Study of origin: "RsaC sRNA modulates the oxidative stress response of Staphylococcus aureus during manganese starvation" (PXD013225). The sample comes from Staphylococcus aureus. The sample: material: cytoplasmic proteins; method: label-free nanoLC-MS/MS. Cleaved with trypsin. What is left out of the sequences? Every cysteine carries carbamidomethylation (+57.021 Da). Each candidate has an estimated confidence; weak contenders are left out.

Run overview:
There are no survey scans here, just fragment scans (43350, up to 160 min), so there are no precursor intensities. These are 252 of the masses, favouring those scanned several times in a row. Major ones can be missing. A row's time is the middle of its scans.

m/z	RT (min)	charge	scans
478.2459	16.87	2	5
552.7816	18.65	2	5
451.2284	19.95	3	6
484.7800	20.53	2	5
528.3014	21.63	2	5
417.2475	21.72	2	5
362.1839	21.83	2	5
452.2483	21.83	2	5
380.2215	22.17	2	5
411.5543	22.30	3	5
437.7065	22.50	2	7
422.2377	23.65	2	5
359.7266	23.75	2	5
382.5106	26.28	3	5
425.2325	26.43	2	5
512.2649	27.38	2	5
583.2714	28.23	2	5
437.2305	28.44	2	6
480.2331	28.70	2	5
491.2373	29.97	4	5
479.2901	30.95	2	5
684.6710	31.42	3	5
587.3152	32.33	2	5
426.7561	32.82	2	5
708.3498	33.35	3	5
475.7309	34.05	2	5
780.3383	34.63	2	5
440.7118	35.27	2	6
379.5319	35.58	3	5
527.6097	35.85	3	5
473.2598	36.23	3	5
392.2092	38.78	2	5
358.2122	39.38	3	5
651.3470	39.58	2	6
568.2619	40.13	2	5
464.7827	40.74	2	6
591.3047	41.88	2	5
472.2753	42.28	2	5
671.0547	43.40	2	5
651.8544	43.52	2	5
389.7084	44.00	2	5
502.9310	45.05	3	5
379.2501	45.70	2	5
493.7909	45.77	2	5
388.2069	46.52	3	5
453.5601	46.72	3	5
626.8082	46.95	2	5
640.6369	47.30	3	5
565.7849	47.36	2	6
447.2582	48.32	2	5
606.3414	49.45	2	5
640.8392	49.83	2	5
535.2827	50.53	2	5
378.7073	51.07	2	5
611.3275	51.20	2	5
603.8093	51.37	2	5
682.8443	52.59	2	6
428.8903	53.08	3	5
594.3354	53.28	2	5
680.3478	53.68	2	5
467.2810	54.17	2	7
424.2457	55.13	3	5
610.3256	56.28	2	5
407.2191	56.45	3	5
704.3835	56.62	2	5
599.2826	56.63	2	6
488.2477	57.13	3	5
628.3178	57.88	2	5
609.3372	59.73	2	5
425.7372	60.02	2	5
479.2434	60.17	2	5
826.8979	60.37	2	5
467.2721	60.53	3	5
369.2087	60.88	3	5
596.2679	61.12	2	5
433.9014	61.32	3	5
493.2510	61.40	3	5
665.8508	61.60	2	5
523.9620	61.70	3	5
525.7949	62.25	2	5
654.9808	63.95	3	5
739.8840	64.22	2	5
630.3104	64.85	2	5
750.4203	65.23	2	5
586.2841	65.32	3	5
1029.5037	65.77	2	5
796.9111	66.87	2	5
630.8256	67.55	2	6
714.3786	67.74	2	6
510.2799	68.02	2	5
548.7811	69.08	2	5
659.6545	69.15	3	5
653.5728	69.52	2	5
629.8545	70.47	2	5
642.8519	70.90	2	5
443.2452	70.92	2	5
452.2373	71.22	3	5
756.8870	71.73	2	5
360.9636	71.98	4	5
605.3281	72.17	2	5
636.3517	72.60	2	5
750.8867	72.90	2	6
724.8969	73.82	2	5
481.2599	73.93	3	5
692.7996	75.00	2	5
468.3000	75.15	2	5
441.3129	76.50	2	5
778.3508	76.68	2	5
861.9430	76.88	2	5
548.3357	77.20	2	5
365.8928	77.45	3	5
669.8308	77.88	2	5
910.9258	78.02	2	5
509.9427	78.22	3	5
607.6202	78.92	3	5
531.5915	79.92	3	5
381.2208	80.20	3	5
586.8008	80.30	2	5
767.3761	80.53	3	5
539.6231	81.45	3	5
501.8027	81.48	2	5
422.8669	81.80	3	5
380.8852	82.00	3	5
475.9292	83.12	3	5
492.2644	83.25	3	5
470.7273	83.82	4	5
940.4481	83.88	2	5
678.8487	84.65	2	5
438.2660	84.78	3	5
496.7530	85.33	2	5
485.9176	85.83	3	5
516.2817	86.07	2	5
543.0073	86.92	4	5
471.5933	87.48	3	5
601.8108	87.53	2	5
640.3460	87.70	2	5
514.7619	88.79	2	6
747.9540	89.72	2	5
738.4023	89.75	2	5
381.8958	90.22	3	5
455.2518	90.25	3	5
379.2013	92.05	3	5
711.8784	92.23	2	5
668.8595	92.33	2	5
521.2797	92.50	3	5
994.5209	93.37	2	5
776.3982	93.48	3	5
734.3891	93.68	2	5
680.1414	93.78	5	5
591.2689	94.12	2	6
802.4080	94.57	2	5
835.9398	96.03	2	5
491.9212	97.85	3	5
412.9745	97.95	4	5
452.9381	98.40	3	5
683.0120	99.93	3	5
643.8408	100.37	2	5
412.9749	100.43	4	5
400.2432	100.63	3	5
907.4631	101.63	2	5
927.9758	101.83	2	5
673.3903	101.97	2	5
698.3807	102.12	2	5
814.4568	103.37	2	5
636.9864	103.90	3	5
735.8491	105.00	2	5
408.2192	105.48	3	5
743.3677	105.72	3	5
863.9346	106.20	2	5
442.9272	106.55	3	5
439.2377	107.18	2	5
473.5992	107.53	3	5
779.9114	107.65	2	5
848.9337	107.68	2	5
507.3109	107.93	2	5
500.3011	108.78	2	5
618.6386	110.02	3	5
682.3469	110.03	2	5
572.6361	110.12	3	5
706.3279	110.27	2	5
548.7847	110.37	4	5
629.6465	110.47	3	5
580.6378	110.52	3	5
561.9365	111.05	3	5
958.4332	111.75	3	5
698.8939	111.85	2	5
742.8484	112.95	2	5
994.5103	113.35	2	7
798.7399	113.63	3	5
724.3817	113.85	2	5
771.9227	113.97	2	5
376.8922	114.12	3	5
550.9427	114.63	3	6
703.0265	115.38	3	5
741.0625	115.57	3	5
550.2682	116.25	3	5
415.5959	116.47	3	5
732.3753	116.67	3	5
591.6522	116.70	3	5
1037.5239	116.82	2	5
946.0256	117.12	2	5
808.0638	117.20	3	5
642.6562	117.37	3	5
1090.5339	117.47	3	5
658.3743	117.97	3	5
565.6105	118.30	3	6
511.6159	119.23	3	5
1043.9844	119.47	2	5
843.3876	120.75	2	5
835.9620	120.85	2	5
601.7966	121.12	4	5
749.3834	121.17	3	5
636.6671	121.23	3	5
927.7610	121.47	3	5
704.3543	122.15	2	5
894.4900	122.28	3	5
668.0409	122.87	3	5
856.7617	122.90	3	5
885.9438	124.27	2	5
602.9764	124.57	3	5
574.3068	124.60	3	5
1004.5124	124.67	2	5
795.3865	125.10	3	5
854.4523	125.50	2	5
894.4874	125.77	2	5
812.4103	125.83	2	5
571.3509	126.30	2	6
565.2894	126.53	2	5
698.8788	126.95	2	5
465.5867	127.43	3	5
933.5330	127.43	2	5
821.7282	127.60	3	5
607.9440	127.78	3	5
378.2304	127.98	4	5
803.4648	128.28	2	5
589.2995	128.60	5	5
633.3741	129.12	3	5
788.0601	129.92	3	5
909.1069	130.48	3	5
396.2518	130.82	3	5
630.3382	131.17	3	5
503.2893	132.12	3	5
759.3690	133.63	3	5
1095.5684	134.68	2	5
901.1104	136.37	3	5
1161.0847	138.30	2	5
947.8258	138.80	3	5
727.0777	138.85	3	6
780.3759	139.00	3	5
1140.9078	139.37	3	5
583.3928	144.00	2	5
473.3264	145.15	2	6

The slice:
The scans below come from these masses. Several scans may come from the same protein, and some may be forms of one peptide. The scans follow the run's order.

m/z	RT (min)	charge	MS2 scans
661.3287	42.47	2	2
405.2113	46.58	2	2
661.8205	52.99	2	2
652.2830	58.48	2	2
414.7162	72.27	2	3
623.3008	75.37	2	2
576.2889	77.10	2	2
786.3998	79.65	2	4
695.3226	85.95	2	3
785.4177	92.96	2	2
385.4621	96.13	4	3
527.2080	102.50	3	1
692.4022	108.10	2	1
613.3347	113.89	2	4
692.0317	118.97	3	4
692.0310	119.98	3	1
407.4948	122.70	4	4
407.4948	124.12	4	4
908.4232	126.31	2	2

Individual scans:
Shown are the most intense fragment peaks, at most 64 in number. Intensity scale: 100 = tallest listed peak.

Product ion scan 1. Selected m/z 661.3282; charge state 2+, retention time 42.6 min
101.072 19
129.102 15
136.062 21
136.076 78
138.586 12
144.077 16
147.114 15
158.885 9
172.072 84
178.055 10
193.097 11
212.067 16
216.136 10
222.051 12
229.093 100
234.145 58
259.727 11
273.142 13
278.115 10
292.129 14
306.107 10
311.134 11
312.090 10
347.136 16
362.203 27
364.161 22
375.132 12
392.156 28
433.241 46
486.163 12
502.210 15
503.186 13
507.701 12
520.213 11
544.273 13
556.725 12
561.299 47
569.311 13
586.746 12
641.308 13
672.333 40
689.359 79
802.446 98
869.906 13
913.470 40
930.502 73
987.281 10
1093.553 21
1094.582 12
Call: NGGYQIQQAQSK (0.99)
From: YafY family transcriptional regulator (CV021_11830, A0A6B5T451)
Interpreted peaks: 101.072 immonium Q, 129.102 y1-H2O, 136.076 immonium Y, 144.077 a2, 147.114 y1, 172.072 b2, 212.067 b3-NH3, 216.136 y2-H2O, 229.093 b3, 234.145 y2, 278.115 int GGY, 292.129 int YQ, 362.203 y3, 364.161 a4, 375.132 b4-NH3, 392.156 b4, 433.241 y4, 502.210 b5-H2O, 503.186 b5-NH3, 520.213 b5, 544.273 y5-NH3, 561.299 y5, 672.333 y6-NH3, 689.359 y6, 802.446 y7, 913.470 y8-NH3, 930.502 y8, 1093.553 y9

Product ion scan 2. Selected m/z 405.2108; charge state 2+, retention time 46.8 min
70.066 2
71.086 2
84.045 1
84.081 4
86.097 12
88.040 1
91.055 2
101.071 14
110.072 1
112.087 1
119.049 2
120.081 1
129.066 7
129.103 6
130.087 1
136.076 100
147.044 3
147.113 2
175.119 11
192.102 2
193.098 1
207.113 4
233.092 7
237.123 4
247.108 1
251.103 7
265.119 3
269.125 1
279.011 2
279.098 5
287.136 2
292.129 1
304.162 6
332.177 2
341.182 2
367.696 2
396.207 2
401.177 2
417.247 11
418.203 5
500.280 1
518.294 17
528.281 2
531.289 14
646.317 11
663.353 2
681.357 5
Call: GAYTIER (0.99)
From: Peptidyl-tRNA hydrolase (pth, Q6YP15)
Interpreted peaks: 84.045 immonium E-H2O, 86.097 immonium L/I, 101.071 a2, 112.087 immonium R-NH3, 129.066 b2, 136.076 immonium Y, 175.119 y1, 237.123 int YT-CO, 247.108 int YT-H2O, 265.119 int YT, 287.136 y2-NH3, 292.129 b3, 304.162 y2, 332.177 y5-H2O(2+), 341.182 y5(2+), 367.696 y6-H2O(2+), 396.207 p-H2O(2+), 417.247 y3, 500.280 y4-H2O, 518.294 y4, 663.353 y5-H2O, 681.357 y5

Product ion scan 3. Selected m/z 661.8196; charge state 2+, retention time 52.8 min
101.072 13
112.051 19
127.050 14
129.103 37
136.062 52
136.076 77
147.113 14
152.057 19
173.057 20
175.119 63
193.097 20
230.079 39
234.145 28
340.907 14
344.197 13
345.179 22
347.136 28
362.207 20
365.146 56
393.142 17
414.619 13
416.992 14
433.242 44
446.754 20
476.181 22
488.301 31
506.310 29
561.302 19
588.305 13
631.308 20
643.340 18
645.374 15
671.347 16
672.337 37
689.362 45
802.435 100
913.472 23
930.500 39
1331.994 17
Compared with scan 1, this peptide measures about 0.98 Da heavier. Shared peaks include scan 1's y1, y2, y3, y4, y5, y6, y7 and y8. Moved by the same mass: that scan's b2 to 173.057, b3 to 230.079, b4 to 393.142.
Call: N(deam)GGYQIQQAQSK (0.98)
From: YafY family transcriptional regulator (CV021_11830, A0A6B5T451)
Interpreted peaks: 101.072 immonium Q, 129.103 y1-H2O, 136.076 immonium Y, 147.113 y1, 173.057 b2, 230.079 b3, 234.145 y2, 344.197 y3-H2O, 345.179 y6(2+), 362.207 y3, 365.146 a4, 393.142 b4, 433.242 y4, 561.302 y5, 671.347 y6-H2O, 672.337 y6-NH3, 689.362 y6, 802.435 y7, 913.472 y8-NH3, 930.500 y8

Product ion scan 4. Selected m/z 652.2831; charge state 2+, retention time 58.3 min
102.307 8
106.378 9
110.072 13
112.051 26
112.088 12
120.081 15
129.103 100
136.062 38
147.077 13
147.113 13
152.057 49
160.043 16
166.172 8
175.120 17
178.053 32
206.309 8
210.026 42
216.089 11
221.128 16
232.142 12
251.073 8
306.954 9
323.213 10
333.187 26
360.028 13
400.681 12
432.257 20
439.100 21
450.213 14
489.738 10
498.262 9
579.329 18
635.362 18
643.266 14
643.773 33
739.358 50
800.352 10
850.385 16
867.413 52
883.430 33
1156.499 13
Call: unassigned

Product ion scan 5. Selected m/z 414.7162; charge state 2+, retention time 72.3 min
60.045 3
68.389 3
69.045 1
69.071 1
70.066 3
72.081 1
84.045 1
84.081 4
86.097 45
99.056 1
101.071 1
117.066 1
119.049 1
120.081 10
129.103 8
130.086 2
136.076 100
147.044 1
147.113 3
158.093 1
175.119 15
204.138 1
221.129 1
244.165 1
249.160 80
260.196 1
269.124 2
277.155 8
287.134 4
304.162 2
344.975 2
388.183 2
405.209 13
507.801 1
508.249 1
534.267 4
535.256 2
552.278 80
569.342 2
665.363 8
Call: KFEGYGK (0.75)
From: Cysteine--tRNA ligase (cysS, Q932G0), if the peptide is right
Interpreted peaks: 84.045 immonium E-H2O, 84.081 immonium K-NH3, 120.081 immonium F, 129.103 y1-H2O, 130.086 y1-NH3, 136.076 immonium Y, 147.113 y1, 204.138 y2, 388.183 b3-NH3, 405.209 b3, 535.256 y5-H2O

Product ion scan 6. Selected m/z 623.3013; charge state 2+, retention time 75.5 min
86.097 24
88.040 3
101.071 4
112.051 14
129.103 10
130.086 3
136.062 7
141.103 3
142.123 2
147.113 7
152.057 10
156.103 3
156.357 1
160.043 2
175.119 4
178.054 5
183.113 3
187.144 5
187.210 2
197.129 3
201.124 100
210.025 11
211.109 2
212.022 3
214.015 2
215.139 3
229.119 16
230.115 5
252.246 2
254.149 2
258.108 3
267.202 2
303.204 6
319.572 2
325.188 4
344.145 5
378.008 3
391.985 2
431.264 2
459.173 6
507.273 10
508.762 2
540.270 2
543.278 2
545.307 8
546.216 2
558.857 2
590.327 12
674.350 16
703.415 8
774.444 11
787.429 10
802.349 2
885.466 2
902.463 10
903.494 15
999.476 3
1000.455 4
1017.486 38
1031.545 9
Call: DIDDLENQGVK (0.99)
From: YafY family transcriptional regulator (CV021_11830, A0A6B5T451)
Interpreted peaks: 86.097 immonium L/I, 88.040 a1, 101.071 immonium Q, 129.103 y1-H2O, 130.086 y1-NH3, 147.113 y1, 201.124 a2, 211.109 b2-H2O, 229.119 b2, 303.204 y3, 344.145 b3, 431.264 y4, 459.173 b4, 545.307 y5, 674.350 y6, 787.429 y7, 902.463 y8, 999.476 y9-H2O, 1000.455 y9-NH3, 1017.486 y9
Looks chimeric with: ITQEAISNTLR (2+), giving 175.119 y1, 215.139 b2, 543.278 b5, 590.327 y5, 703.415 y6, 774.444 y7, 903.494 y8, 1031.545 y9

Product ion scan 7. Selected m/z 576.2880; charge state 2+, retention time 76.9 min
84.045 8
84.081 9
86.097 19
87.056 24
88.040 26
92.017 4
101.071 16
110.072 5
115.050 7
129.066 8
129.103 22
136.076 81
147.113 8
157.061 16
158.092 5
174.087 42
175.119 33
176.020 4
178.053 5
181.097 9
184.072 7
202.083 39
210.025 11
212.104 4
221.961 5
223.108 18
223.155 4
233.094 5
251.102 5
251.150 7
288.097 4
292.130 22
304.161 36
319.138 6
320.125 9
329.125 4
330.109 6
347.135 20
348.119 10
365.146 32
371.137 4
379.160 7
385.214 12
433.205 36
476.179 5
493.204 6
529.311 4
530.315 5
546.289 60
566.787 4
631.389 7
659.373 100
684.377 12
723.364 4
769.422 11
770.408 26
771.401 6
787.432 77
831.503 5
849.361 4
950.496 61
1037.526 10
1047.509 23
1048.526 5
Call: NSYQLIEER (0.99)
From: Cysteine--tRNA ligase (cysS, Q932G0)
Interpreted peaks: 84.045 immonium E-H2O, 86.097 immonium L/I, 87.056 a1, 101.071 immonium Q, 136.076 immonium Y, 158.092 y1-NH3, 174.087 a2, 175.119 y1, 184.072 b2-H2O, 202.083 b2, 223.108 int SY-CO, 233.094 int SY-H2O, 251.102 int SY, 292.130 int YQ, 304.161 y2, 347.135 b3-H2O, 348.119 b3-NH3, 365.146 b3, 379.160 int SYQ, 385.214 y6-H2O(2+), 433.205 y3, 476.179 b4-NH3, 493.204 b4, 546.289 y4, 659.373 y5, 769.422 y6-H2O, 770.408 y6-NH3, 787.432 y6, 950.496 y7, 1037.526 y8

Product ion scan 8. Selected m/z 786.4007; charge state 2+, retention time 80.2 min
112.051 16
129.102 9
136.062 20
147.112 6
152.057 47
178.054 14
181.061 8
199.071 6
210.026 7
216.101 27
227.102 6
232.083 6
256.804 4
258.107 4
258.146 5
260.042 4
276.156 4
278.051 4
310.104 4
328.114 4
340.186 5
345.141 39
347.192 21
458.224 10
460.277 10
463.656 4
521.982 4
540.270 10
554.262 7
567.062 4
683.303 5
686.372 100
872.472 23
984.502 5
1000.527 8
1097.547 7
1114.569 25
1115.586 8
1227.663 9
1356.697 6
Call: SQELNQSVPEIAEK (0.99)
From: Cysteine--tRNA ligase (cysS, Q932G0)
Interpreted peaks: 129.102 y1-H2O, 147.112 y1, 199.071 b2-NH3, 216.101 b2, 227.102 int PE, 258.107 int QE, 258.146 y2-H2O, 276.156 y2, 328.114 b3-NH3, 340.186 int PEI, 345.141 b3, 347.192 y3, 458.224 b4, 460.277 y4, 540.270 int PEIAE, 554.262 b5-H2O, 683.303 b6-NH3, 686.372 y6, 872.472 y8, 1000.527 y9, 1097.547 y10-NH3, 1114.569 y10, 1227.663 y11, 1356.697 y12

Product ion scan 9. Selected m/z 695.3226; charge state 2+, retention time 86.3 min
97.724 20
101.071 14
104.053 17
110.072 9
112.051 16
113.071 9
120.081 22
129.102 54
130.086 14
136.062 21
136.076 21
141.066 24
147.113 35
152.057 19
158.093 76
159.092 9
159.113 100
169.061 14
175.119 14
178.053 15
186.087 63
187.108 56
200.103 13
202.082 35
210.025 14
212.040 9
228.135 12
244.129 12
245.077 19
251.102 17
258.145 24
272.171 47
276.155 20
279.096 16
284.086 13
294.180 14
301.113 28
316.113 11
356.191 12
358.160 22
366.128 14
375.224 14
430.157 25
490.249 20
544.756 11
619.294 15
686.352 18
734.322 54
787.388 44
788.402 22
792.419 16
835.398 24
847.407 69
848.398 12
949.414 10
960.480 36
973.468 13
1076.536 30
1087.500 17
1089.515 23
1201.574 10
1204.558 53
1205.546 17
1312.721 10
Call: NADELLDEDVEK (0.99)
From: Cysteine--tRNA ligase (cysS, Q932G0)
Interpreted peaks: 129.102 y1-H2O, 130.086 y1-NH3, 147.113 y1, 158.093 a2, 169.061 b2-NH3, 186.087 b2, 258.145 y2-H2O, 276.155 y2, 284.086 b3-NH3, 301.113 b3, 316.113 int ADE, 358.160 int DEL, 375.224 y3, 430.157 b4, 490.249 y4, 619.294 y5, 734.322 y6, 847.407 y7, 960.480 y8, 1089.515 y9, 1204.558 y10

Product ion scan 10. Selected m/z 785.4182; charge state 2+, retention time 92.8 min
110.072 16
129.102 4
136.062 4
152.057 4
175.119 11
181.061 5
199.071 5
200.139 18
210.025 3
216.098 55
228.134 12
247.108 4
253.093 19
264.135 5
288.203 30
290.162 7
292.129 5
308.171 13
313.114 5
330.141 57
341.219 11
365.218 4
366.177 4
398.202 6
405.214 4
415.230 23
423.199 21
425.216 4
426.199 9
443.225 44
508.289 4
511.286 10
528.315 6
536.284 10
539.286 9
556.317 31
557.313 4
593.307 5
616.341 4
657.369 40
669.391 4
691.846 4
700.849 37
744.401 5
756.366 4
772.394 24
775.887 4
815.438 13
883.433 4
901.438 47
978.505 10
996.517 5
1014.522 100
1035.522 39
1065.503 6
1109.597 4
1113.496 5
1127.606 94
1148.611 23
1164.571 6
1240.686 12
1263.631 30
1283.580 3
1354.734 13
Call: SQNIILEDTPQGVR (0.99)
From: Cysteine--tRNA ligase (cysS, Q932G0)
Interpreted peaks: 175.119 y1, 199.071 b2-NH3, 200.139 int NI-CO, 216.098 b2, 228.134 int NI, 313.114 b3-NH3, 330.141 b3, 341.219 int NII, 415.230 a4, 425.216 b4-H2O, 426.199 b4-NH3, 443.225 b4, 539.286 b5-NH3, 657.369 y6, 669.391 b6, 772.394 y7, 883.433 y8-H2O, 901.438 y8, 1109.597 y10-H2O, 1127.606 y10, 1240.686 y11, 1354.734 y12
Looks chimeric with: AVHDLGYAQVNDIR (2+), giving 288.203 y2, 308.171 b3, 423.199 b4, 536.284 b5, 593.307 b6, 616.341 y5, 744.401 y6, 756.366 b7, 815.438 y7, 978.505 y8, 1035.522 y9, 1148.611 y10, 1263.631 y11

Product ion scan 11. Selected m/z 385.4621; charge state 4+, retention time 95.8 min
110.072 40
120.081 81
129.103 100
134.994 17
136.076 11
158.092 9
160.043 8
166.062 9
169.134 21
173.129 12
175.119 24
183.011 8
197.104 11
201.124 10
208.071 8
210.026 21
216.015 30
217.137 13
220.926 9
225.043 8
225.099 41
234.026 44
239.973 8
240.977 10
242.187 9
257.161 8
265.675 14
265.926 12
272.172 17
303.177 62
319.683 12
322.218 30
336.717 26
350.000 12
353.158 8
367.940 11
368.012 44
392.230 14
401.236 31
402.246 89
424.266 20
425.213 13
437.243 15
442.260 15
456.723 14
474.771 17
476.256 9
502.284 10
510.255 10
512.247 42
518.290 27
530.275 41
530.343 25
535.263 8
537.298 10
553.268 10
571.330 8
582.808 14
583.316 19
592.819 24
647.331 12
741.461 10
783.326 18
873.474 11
Call: LSHQSIDDLKVGAR (0.99)
From: Cysteine--tRNA ligase (cysS, Q932G0)
Interpreted peaks: 110.072 immonium H, 158.092 y1-NH3, 173.129 a2, 175.119 y1, 201.124 b2, 257.161 y5-NH3(2+), 265.675 y5(2+), 303.177 y3, 322.218 y6(2+), 353.158 int SHQ, 402.246 y4, 437.243 y8(2+), 530.343 y5, 535.263 b5-H2O, 537.298 y10(2+), 553.268 b5, 592.819 y11-NH3(2+), 647.331 b12(2+), 873.474 y8

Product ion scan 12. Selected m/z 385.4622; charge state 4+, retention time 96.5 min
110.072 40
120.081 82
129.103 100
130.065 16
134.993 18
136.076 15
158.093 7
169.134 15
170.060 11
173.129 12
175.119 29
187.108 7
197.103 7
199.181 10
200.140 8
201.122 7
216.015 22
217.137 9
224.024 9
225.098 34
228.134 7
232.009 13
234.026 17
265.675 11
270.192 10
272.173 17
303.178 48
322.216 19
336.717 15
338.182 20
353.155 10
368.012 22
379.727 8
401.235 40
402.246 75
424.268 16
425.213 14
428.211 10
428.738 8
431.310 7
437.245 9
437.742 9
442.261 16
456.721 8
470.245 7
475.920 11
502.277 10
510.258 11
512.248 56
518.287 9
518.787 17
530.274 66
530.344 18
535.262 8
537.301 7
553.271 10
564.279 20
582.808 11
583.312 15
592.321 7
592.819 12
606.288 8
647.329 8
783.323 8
The same precursor as scan 11. Recurring here: that scan's y1, y3, y4, y5, y5(2+), y6(2+), y8(2+) and y10(2+).
Call: LSHQSIDDLKVGAR (0.99)
From: Cysteine--tRNA ligase (cysS, Q932G0)
Interpreted peaks: 110.072 immonium H, 158.093 y1-NH3, 173.129 a2, 175.119 y1, 201.122 b2, 228.134 int VGA, 265.675 y5(2+), 303.178 y3, 322.216 y6(2+), 338.182 b3, 353.155 int SHQ, 379.727 y7(2+), 402.246 y4, 437.245 y8(2+), 475.920 y13(3+), 530.344 y5, 535.262 b5-H2O, 537.301 y10(2+), 553.271 b5, 592.321 y11-H2O(2+), 592.819 y11-NH3(2+)

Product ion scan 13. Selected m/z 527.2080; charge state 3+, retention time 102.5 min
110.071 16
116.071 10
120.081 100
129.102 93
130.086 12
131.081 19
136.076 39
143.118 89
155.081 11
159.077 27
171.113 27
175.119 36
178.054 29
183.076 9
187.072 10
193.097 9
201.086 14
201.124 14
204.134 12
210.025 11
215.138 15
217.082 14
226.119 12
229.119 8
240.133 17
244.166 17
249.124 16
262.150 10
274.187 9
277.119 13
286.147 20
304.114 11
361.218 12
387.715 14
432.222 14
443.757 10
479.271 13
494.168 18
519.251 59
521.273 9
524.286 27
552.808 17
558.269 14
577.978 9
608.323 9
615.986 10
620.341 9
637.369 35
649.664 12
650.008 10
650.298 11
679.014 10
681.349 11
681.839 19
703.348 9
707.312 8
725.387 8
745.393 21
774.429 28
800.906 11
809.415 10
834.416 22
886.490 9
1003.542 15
Call: none found

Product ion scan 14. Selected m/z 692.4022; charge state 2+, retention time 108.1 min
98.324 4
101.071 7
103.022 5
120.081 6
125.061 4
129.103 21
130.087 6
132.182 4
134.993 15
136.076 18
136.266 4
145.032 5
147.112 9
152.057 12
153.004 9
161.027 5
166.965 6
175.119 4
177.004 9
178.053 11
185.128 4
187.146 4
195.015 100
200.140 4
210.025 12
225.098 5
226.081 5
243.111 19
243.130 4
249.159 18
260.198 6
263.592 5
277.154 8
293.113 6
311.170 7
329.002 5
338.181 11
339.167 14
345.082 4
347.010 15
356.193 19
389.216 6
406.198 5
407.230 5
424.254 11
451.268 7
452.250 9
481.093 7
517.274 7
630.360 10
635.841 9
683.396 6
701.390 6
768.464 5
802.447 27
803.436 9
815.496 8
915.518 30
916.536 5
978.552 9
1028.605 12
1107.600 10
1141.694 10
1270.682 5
Call: QNLIITAIQQNK (0.99)
From: YafY family transcriptional regulator (CV021_11830, A0A6B5T451)
Interpreted peaks: 101.071 a1, 129.103 y1-H2O, 130.087 y1-NH3, 147.112 y1, 225.098 b2-H2O, 226.081 b2-NH3, 243.111 b2, 338.181 b3-H2O, 339.167 b3-NH3, 356.193 b3, 389.216 y3, 451.268 b4-H2O, 452.250 b4-NH3, 517.274 y4, 630.360 y5, 683.396 b6, 701.390 y6, 802.447 y7, 915.518 y8, 978.552 b9-NH3, 1028.605 y9, 1141.694 y10

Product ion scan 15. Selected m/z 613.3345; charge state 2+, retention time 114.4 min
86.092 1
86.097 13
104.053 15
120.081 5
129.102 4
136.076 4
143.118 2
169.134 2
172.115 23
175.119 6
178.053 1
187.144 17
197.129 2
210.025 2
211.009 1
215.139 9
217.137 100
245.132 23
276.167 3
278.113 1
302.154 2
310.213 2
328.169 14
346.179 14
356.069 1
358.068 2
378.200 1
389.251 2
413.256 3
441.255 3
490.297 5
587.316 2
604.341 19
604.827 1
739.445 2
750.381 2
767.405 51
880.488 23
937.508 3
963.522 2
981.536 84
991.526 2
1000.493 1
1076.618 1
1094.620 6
Call: MITLYNTLTR (0.99)
From: Cysteine--tRNA ligase (cysS, Q932G0)
Interpreted peaks: 86.097 immonium L/I, 104.053 immonium M, 136.076 immonium Y, 175.119 y1, 187.144 int IT-CO, 197.129 int IT-H2O, 215.139 int IT, 217.137 a2, 245.132 b2, 276.167 y2, 278.113 int YN, 328.169 b3-H2O, 346.179 b3, 378.200 int TLY, 389.251 y3, 441.255 b4-H2O, 490.297 y4, 587.316 y5-NH3, 604.341 y5, 604.827 p-NH3(2+), 750.381 y6-NH3, 767.405 y6, 880.488 y7, 963.522 y8-H2O, 981.536 y8, 1076.618 y9-H2O, 1094.620 y9

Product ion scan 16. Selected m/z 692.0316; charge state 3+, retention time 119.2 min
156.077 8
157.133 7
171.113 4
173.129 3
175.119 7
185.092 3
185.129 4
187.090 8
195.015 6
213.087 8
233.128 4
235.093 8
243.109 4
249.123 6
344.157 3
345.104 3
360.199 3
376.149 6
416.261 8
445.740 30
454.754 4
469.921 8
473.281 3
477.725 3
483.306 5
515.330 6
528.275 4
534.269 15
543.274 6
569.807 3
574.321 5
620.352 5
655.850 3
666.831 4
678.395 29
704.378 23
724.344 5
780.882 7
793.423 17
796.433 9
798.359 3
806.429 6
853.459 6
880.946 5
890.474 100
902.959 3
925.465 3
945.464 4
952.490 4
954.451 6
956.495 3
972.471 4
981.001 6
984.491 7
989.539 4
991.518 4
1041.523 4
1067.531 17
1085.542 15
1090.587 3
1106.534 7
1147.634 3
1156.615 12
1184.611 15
Call: IGVGRPTN(deam)GMTVPDYVLQR (0.95)
From: Peptidyl-tRNA hydrolase (pth, Q6YP15)
Interpreted peaks: 171.113 b2, 175.119 y1, 185.092 int PD-CO, 213.087 int PD, 376.149 int PDY, 416.261 y3, 445.740 y7(2+), 483.306 b5, 515.330 y4, 534.269 b11-H2O(2+), 543.274 b11(2+), 678.395 y5, 793.423 y6, 796.433 b8, 853.459 b9, 890.474 y7, 902.959 y16(2+), 952.490 y17(2+), 956.495 a10, 981.001 y18(2+), 984.491 b10, 989.539 y8, 1067.531 b11-H2O, 1085.542 b11, 1090.587 y9, 1156.615 a12, 1184.611 b12

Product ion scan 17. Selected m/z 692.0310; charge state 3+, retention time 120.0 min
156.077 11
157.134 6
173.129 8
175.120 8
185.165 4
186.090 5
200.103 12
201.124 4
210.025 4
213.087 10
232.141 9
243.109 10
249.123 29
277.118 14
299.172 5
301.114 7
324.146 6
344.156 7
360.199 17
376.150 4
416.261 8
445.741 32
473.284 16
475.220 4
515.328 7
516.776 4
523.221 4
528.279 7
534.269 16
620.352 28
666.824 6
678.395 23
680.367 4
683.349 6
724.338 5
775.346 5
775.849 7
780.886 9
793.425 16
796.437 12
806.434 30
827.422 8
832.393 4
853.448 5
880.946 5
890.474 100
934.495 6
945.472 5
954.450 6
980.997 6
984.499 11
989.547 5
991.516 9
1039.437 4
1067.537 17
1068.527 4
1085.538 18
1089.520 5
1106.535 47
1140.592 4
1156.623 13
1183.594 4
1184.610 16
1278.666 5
The same precursor as scan 16. Recurring here: that scan's y3, y4, y5, y6, y7, y7(2+), y8 and y18(2+).
Call: IGVGRPTN(deam)GMTVPDYVLQR (0.90)
From: Peptidyl-tRNA hydrolase (pth, Q6YP15)
Interpreted peaks: 173.129 int TV-CO, 175.120 y1, 201.124 int TV, 213.087 int PD, 376.150 int PDY, 416.261 y3, 445.741 y7(2+), 475.220 int VPDY, 515.328 y4, 534.269 b11-H2O(2+), 678.395 y5, 793.425 y6, 796.437 b8, 853.448 b9, 890.474 y7, 980.997 y18(2+), 984.499 b10, 989.547 y8, 1067.537 b11-H2O, 1068.527 b11-NH3, 1085.538 b11, 1156.623 a12, 1184.610 b12, 1278.666 y11

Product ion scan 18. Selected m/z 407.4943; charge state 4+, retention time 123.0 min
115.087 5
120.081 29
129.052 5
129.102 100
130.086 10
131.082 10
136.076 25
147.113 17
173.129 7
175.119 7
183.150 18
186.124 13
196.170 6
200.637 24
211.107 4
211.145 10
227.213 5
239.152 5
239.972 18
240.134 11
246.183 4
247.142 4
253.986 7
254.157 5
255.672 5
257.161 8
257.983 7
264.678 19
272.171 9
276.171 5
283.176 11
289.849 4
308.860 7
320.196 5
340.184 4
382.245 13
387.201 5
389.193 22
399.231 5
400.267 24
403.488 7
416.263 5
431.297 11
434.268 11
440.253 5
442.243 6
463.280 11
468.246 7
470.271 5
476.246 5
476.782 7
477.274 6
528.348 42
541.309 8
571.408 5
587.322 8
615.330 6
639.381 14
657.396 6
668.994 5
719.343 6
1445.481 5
Call: QKEVFKPIEPGKVK (0.99)
From: Cysteine--tRNA ligase (cysS, Q932G0)
Interpreted peaks: 120.081 b2-H2O(2+), 129.102 y1-H2O, 130.086 y1-NH3, 147.113 y1, 239.152 b2-H2O, 240.134 b2-NH3, 246.183 y2, 257.161 b2, 264.678 y5(2+), 283.176 int PGK, 289.849 y8(3+), 320.196 y6-H2O(2+), 340.184 int PIE, 382.245 int PGKV, 431.297 y4, 434.268 y8(2+), 468.246 b4-NH3, 476.782 b8-H2O(2+), 477.274 b8-NH3(2+), 528.348 y5, 541.309 b9-H2O(2+), 639.381 y6-H2O, 657.396 y6

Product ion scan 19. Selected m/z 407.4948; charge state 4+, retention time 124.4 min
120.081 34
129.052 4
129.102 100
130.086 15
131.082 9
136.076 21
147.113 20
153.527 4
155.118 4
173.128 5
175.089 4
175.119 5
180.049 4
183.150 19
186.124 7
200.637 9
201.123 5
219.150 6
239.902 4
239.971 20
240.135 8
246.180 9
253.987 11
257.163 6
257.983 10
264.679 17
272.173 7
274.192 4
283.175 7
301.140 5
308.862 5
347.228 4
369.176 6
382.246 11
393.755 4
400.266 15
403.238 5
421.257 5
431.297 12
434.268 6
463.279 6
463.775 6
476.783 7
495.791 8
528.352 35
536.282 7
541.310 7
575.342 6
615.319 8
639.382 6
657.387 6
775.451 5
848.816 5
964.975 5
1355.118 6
Same precursor as scan 18. Recurring here: scan 18's b2, y1, y2, y4, y5, y5(2+), y6 and y8(2+).
Call: QKEVFKPIEPGKVK (0.99)
From: Cysteine--tRNA ligase (cysS, Q932G0)
Interpreted peaks: 120.081 b2-H2O(2+), 129.102 y1-H2O, 130.086 y1-NH3, 147.113 y1, 240.135 b2-NH3, 246.180 y2, 257.163 b2, 264.679 y5(2+), 283.175 int PGK, 369.176 b3-NH3, 382.246 int PGKV, 403.238 p-NH3(4+), 431.297 y4, 434.268 y8(2+), 476.783 b8-H2O(2+), 528.352 y5, 541.310 b9-H2O(2+), 615.319 b5-NH3, 639.382 y6-H2O, 657.387 y6

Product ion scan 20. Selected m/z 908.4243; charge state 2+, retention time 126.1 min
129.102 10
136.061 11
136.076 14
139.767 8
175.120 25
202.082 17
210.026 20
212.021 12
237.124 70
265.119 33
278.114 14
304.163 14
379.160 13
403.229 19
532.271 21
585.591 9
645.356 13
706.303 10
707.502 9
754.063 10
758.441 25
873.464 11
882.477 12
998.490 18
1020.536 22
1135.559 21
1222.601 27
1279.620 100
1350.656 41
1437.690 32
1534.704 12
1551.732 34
Call: TYNSAGSDFDLLEVER (0.99)
From: ATPase (D7S40_03480, A0A641AAP1)
Interpreted peaks: 136.076 immonium Y, 175.120 y1, 202.082 int NS, 237.124 a2, 265.119 b2, 278.114 int YN, 304.163 y2, 379.160 b3, 403.229 y3, 532.271 y4, 645.356 y5, 758.441 y6, 873.464 y7, 1020.536 y8, 1135.559 y9, 1222.601 y10, 1279.620 y11, 1350.656 y12, 1437.690 y13, 1534.704 y14-NH3, 1551.732 y14

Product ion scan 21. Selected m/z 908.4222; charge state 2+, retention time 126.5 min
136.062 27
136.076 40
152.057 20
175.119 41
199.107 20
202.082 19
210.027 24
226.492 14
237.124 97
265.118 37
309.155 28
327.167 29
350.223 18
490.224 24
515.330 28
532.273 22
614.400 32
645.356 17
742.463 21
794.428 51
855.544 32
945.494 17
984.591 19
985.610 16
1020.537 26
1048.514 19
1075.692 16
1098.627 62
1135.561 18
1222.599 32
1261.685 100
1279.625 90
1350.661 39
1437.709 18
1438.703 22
Same precursor as scan 20 and at about the same time. Recurring here: that scan's y4, y5, y8, y9, y10, y11, y12 and y13.
Call: TYNSAGSDFDLLEVER (0.99)
From: ATPase (D7S40_03480, A0A641AAP1)
Interpreted peaks: 136.076 immonium Y, 175.119 y1, 202.082 int NS, 237.124 a2, 265.118 b2, 532.273 y4, 645.356 y5, 1020.537 y8, 1135.561 y9, 1222.599 y10, 1279.625 y11, 1350.661 y12, 1437.709 y13, 1438.703 y13 isotope
Looks chimeric with: IDPTQYNELQVNLIR (2+), giving 515.330 y4, 614.400 y5, 742.463 y6, 855.544 y7, 984.591 y8, 1098.627 y9, 1261.685 y10

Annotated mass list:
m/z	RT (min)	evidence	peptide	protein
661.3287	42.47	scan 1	NGGYQIQQAQSK	YafY family transcriptional regulator (A0A6B5T451)
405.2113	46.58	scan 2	GAYTIER	pth
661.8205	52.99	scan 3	N(deam)GGYQIQQAQSK	YafY family transcriptional regulator (A0A6B5T451)
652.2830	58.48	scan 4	unlabelled	-
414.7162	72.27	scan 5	KFEGYGK (uncertain)	cysS, if the peptide is right
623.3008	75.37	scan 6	DIDDLENQGVK	YafY family transcriptional regulator (A0A6B5T451)
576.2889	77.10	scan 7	NSYQLIEER	cysS
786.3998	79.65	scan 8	SQELNQSVPEIAEK	cysS
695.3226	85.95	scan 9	NADELLDEDVEK	cysS
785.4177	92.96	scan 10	SQNIILEDTPQGVR	cysS
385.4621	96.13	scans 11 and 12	LSHQSIDDLKVGAR	cysS
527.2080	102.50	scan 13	unlabelled	-
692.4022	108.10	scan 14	QNLIITAIQQNK	YafY family transcriptional regulator (A0A6B5T451)
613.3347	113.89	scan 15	MITLYNTLTR	cysS
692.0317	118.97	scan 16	IGVGRPTN(deam)GMTVPDYVLQR	pth
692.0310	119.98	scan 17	IGVGRPTN(deam)GMTVPDYVLQR	pth
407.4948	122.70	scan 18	QKEVFKPIEPGKVK	cysS
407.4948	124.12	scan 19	QKEVFKPIEPGKVK	cysS
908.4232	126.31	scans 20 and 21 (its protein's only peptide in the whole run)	TYNSAGSDFDLLEVER	ATPase (A0A641AAP1) (rests on one peptide)

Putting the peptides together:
- Scans 1, 3, 6 and 14: 3 peptides of YafY family transcriptional regulator (CV021_11830, A0A6B5T451). These scans cover residues 7-18, 39-49 and 57-68 of its 230 residues.
- Scans 2, 16 and 17: 2 peptides of Peptidyl-tRNA hydrolase (pth, Q6YP15). These scans cover residues 44-50 and 131-149 of its 190 residues.
- Scans 7, 8, 9, 10, 11, 12, 15, 18 and 19: 7 peptides of Cysteine--tRNA ligase (cysS, Q932G0). These scans cover residues 1-24, 78-91, 154-167, 320-328, 412-423 and 449-462 of its 466 residues. Scan 5 may belong here too.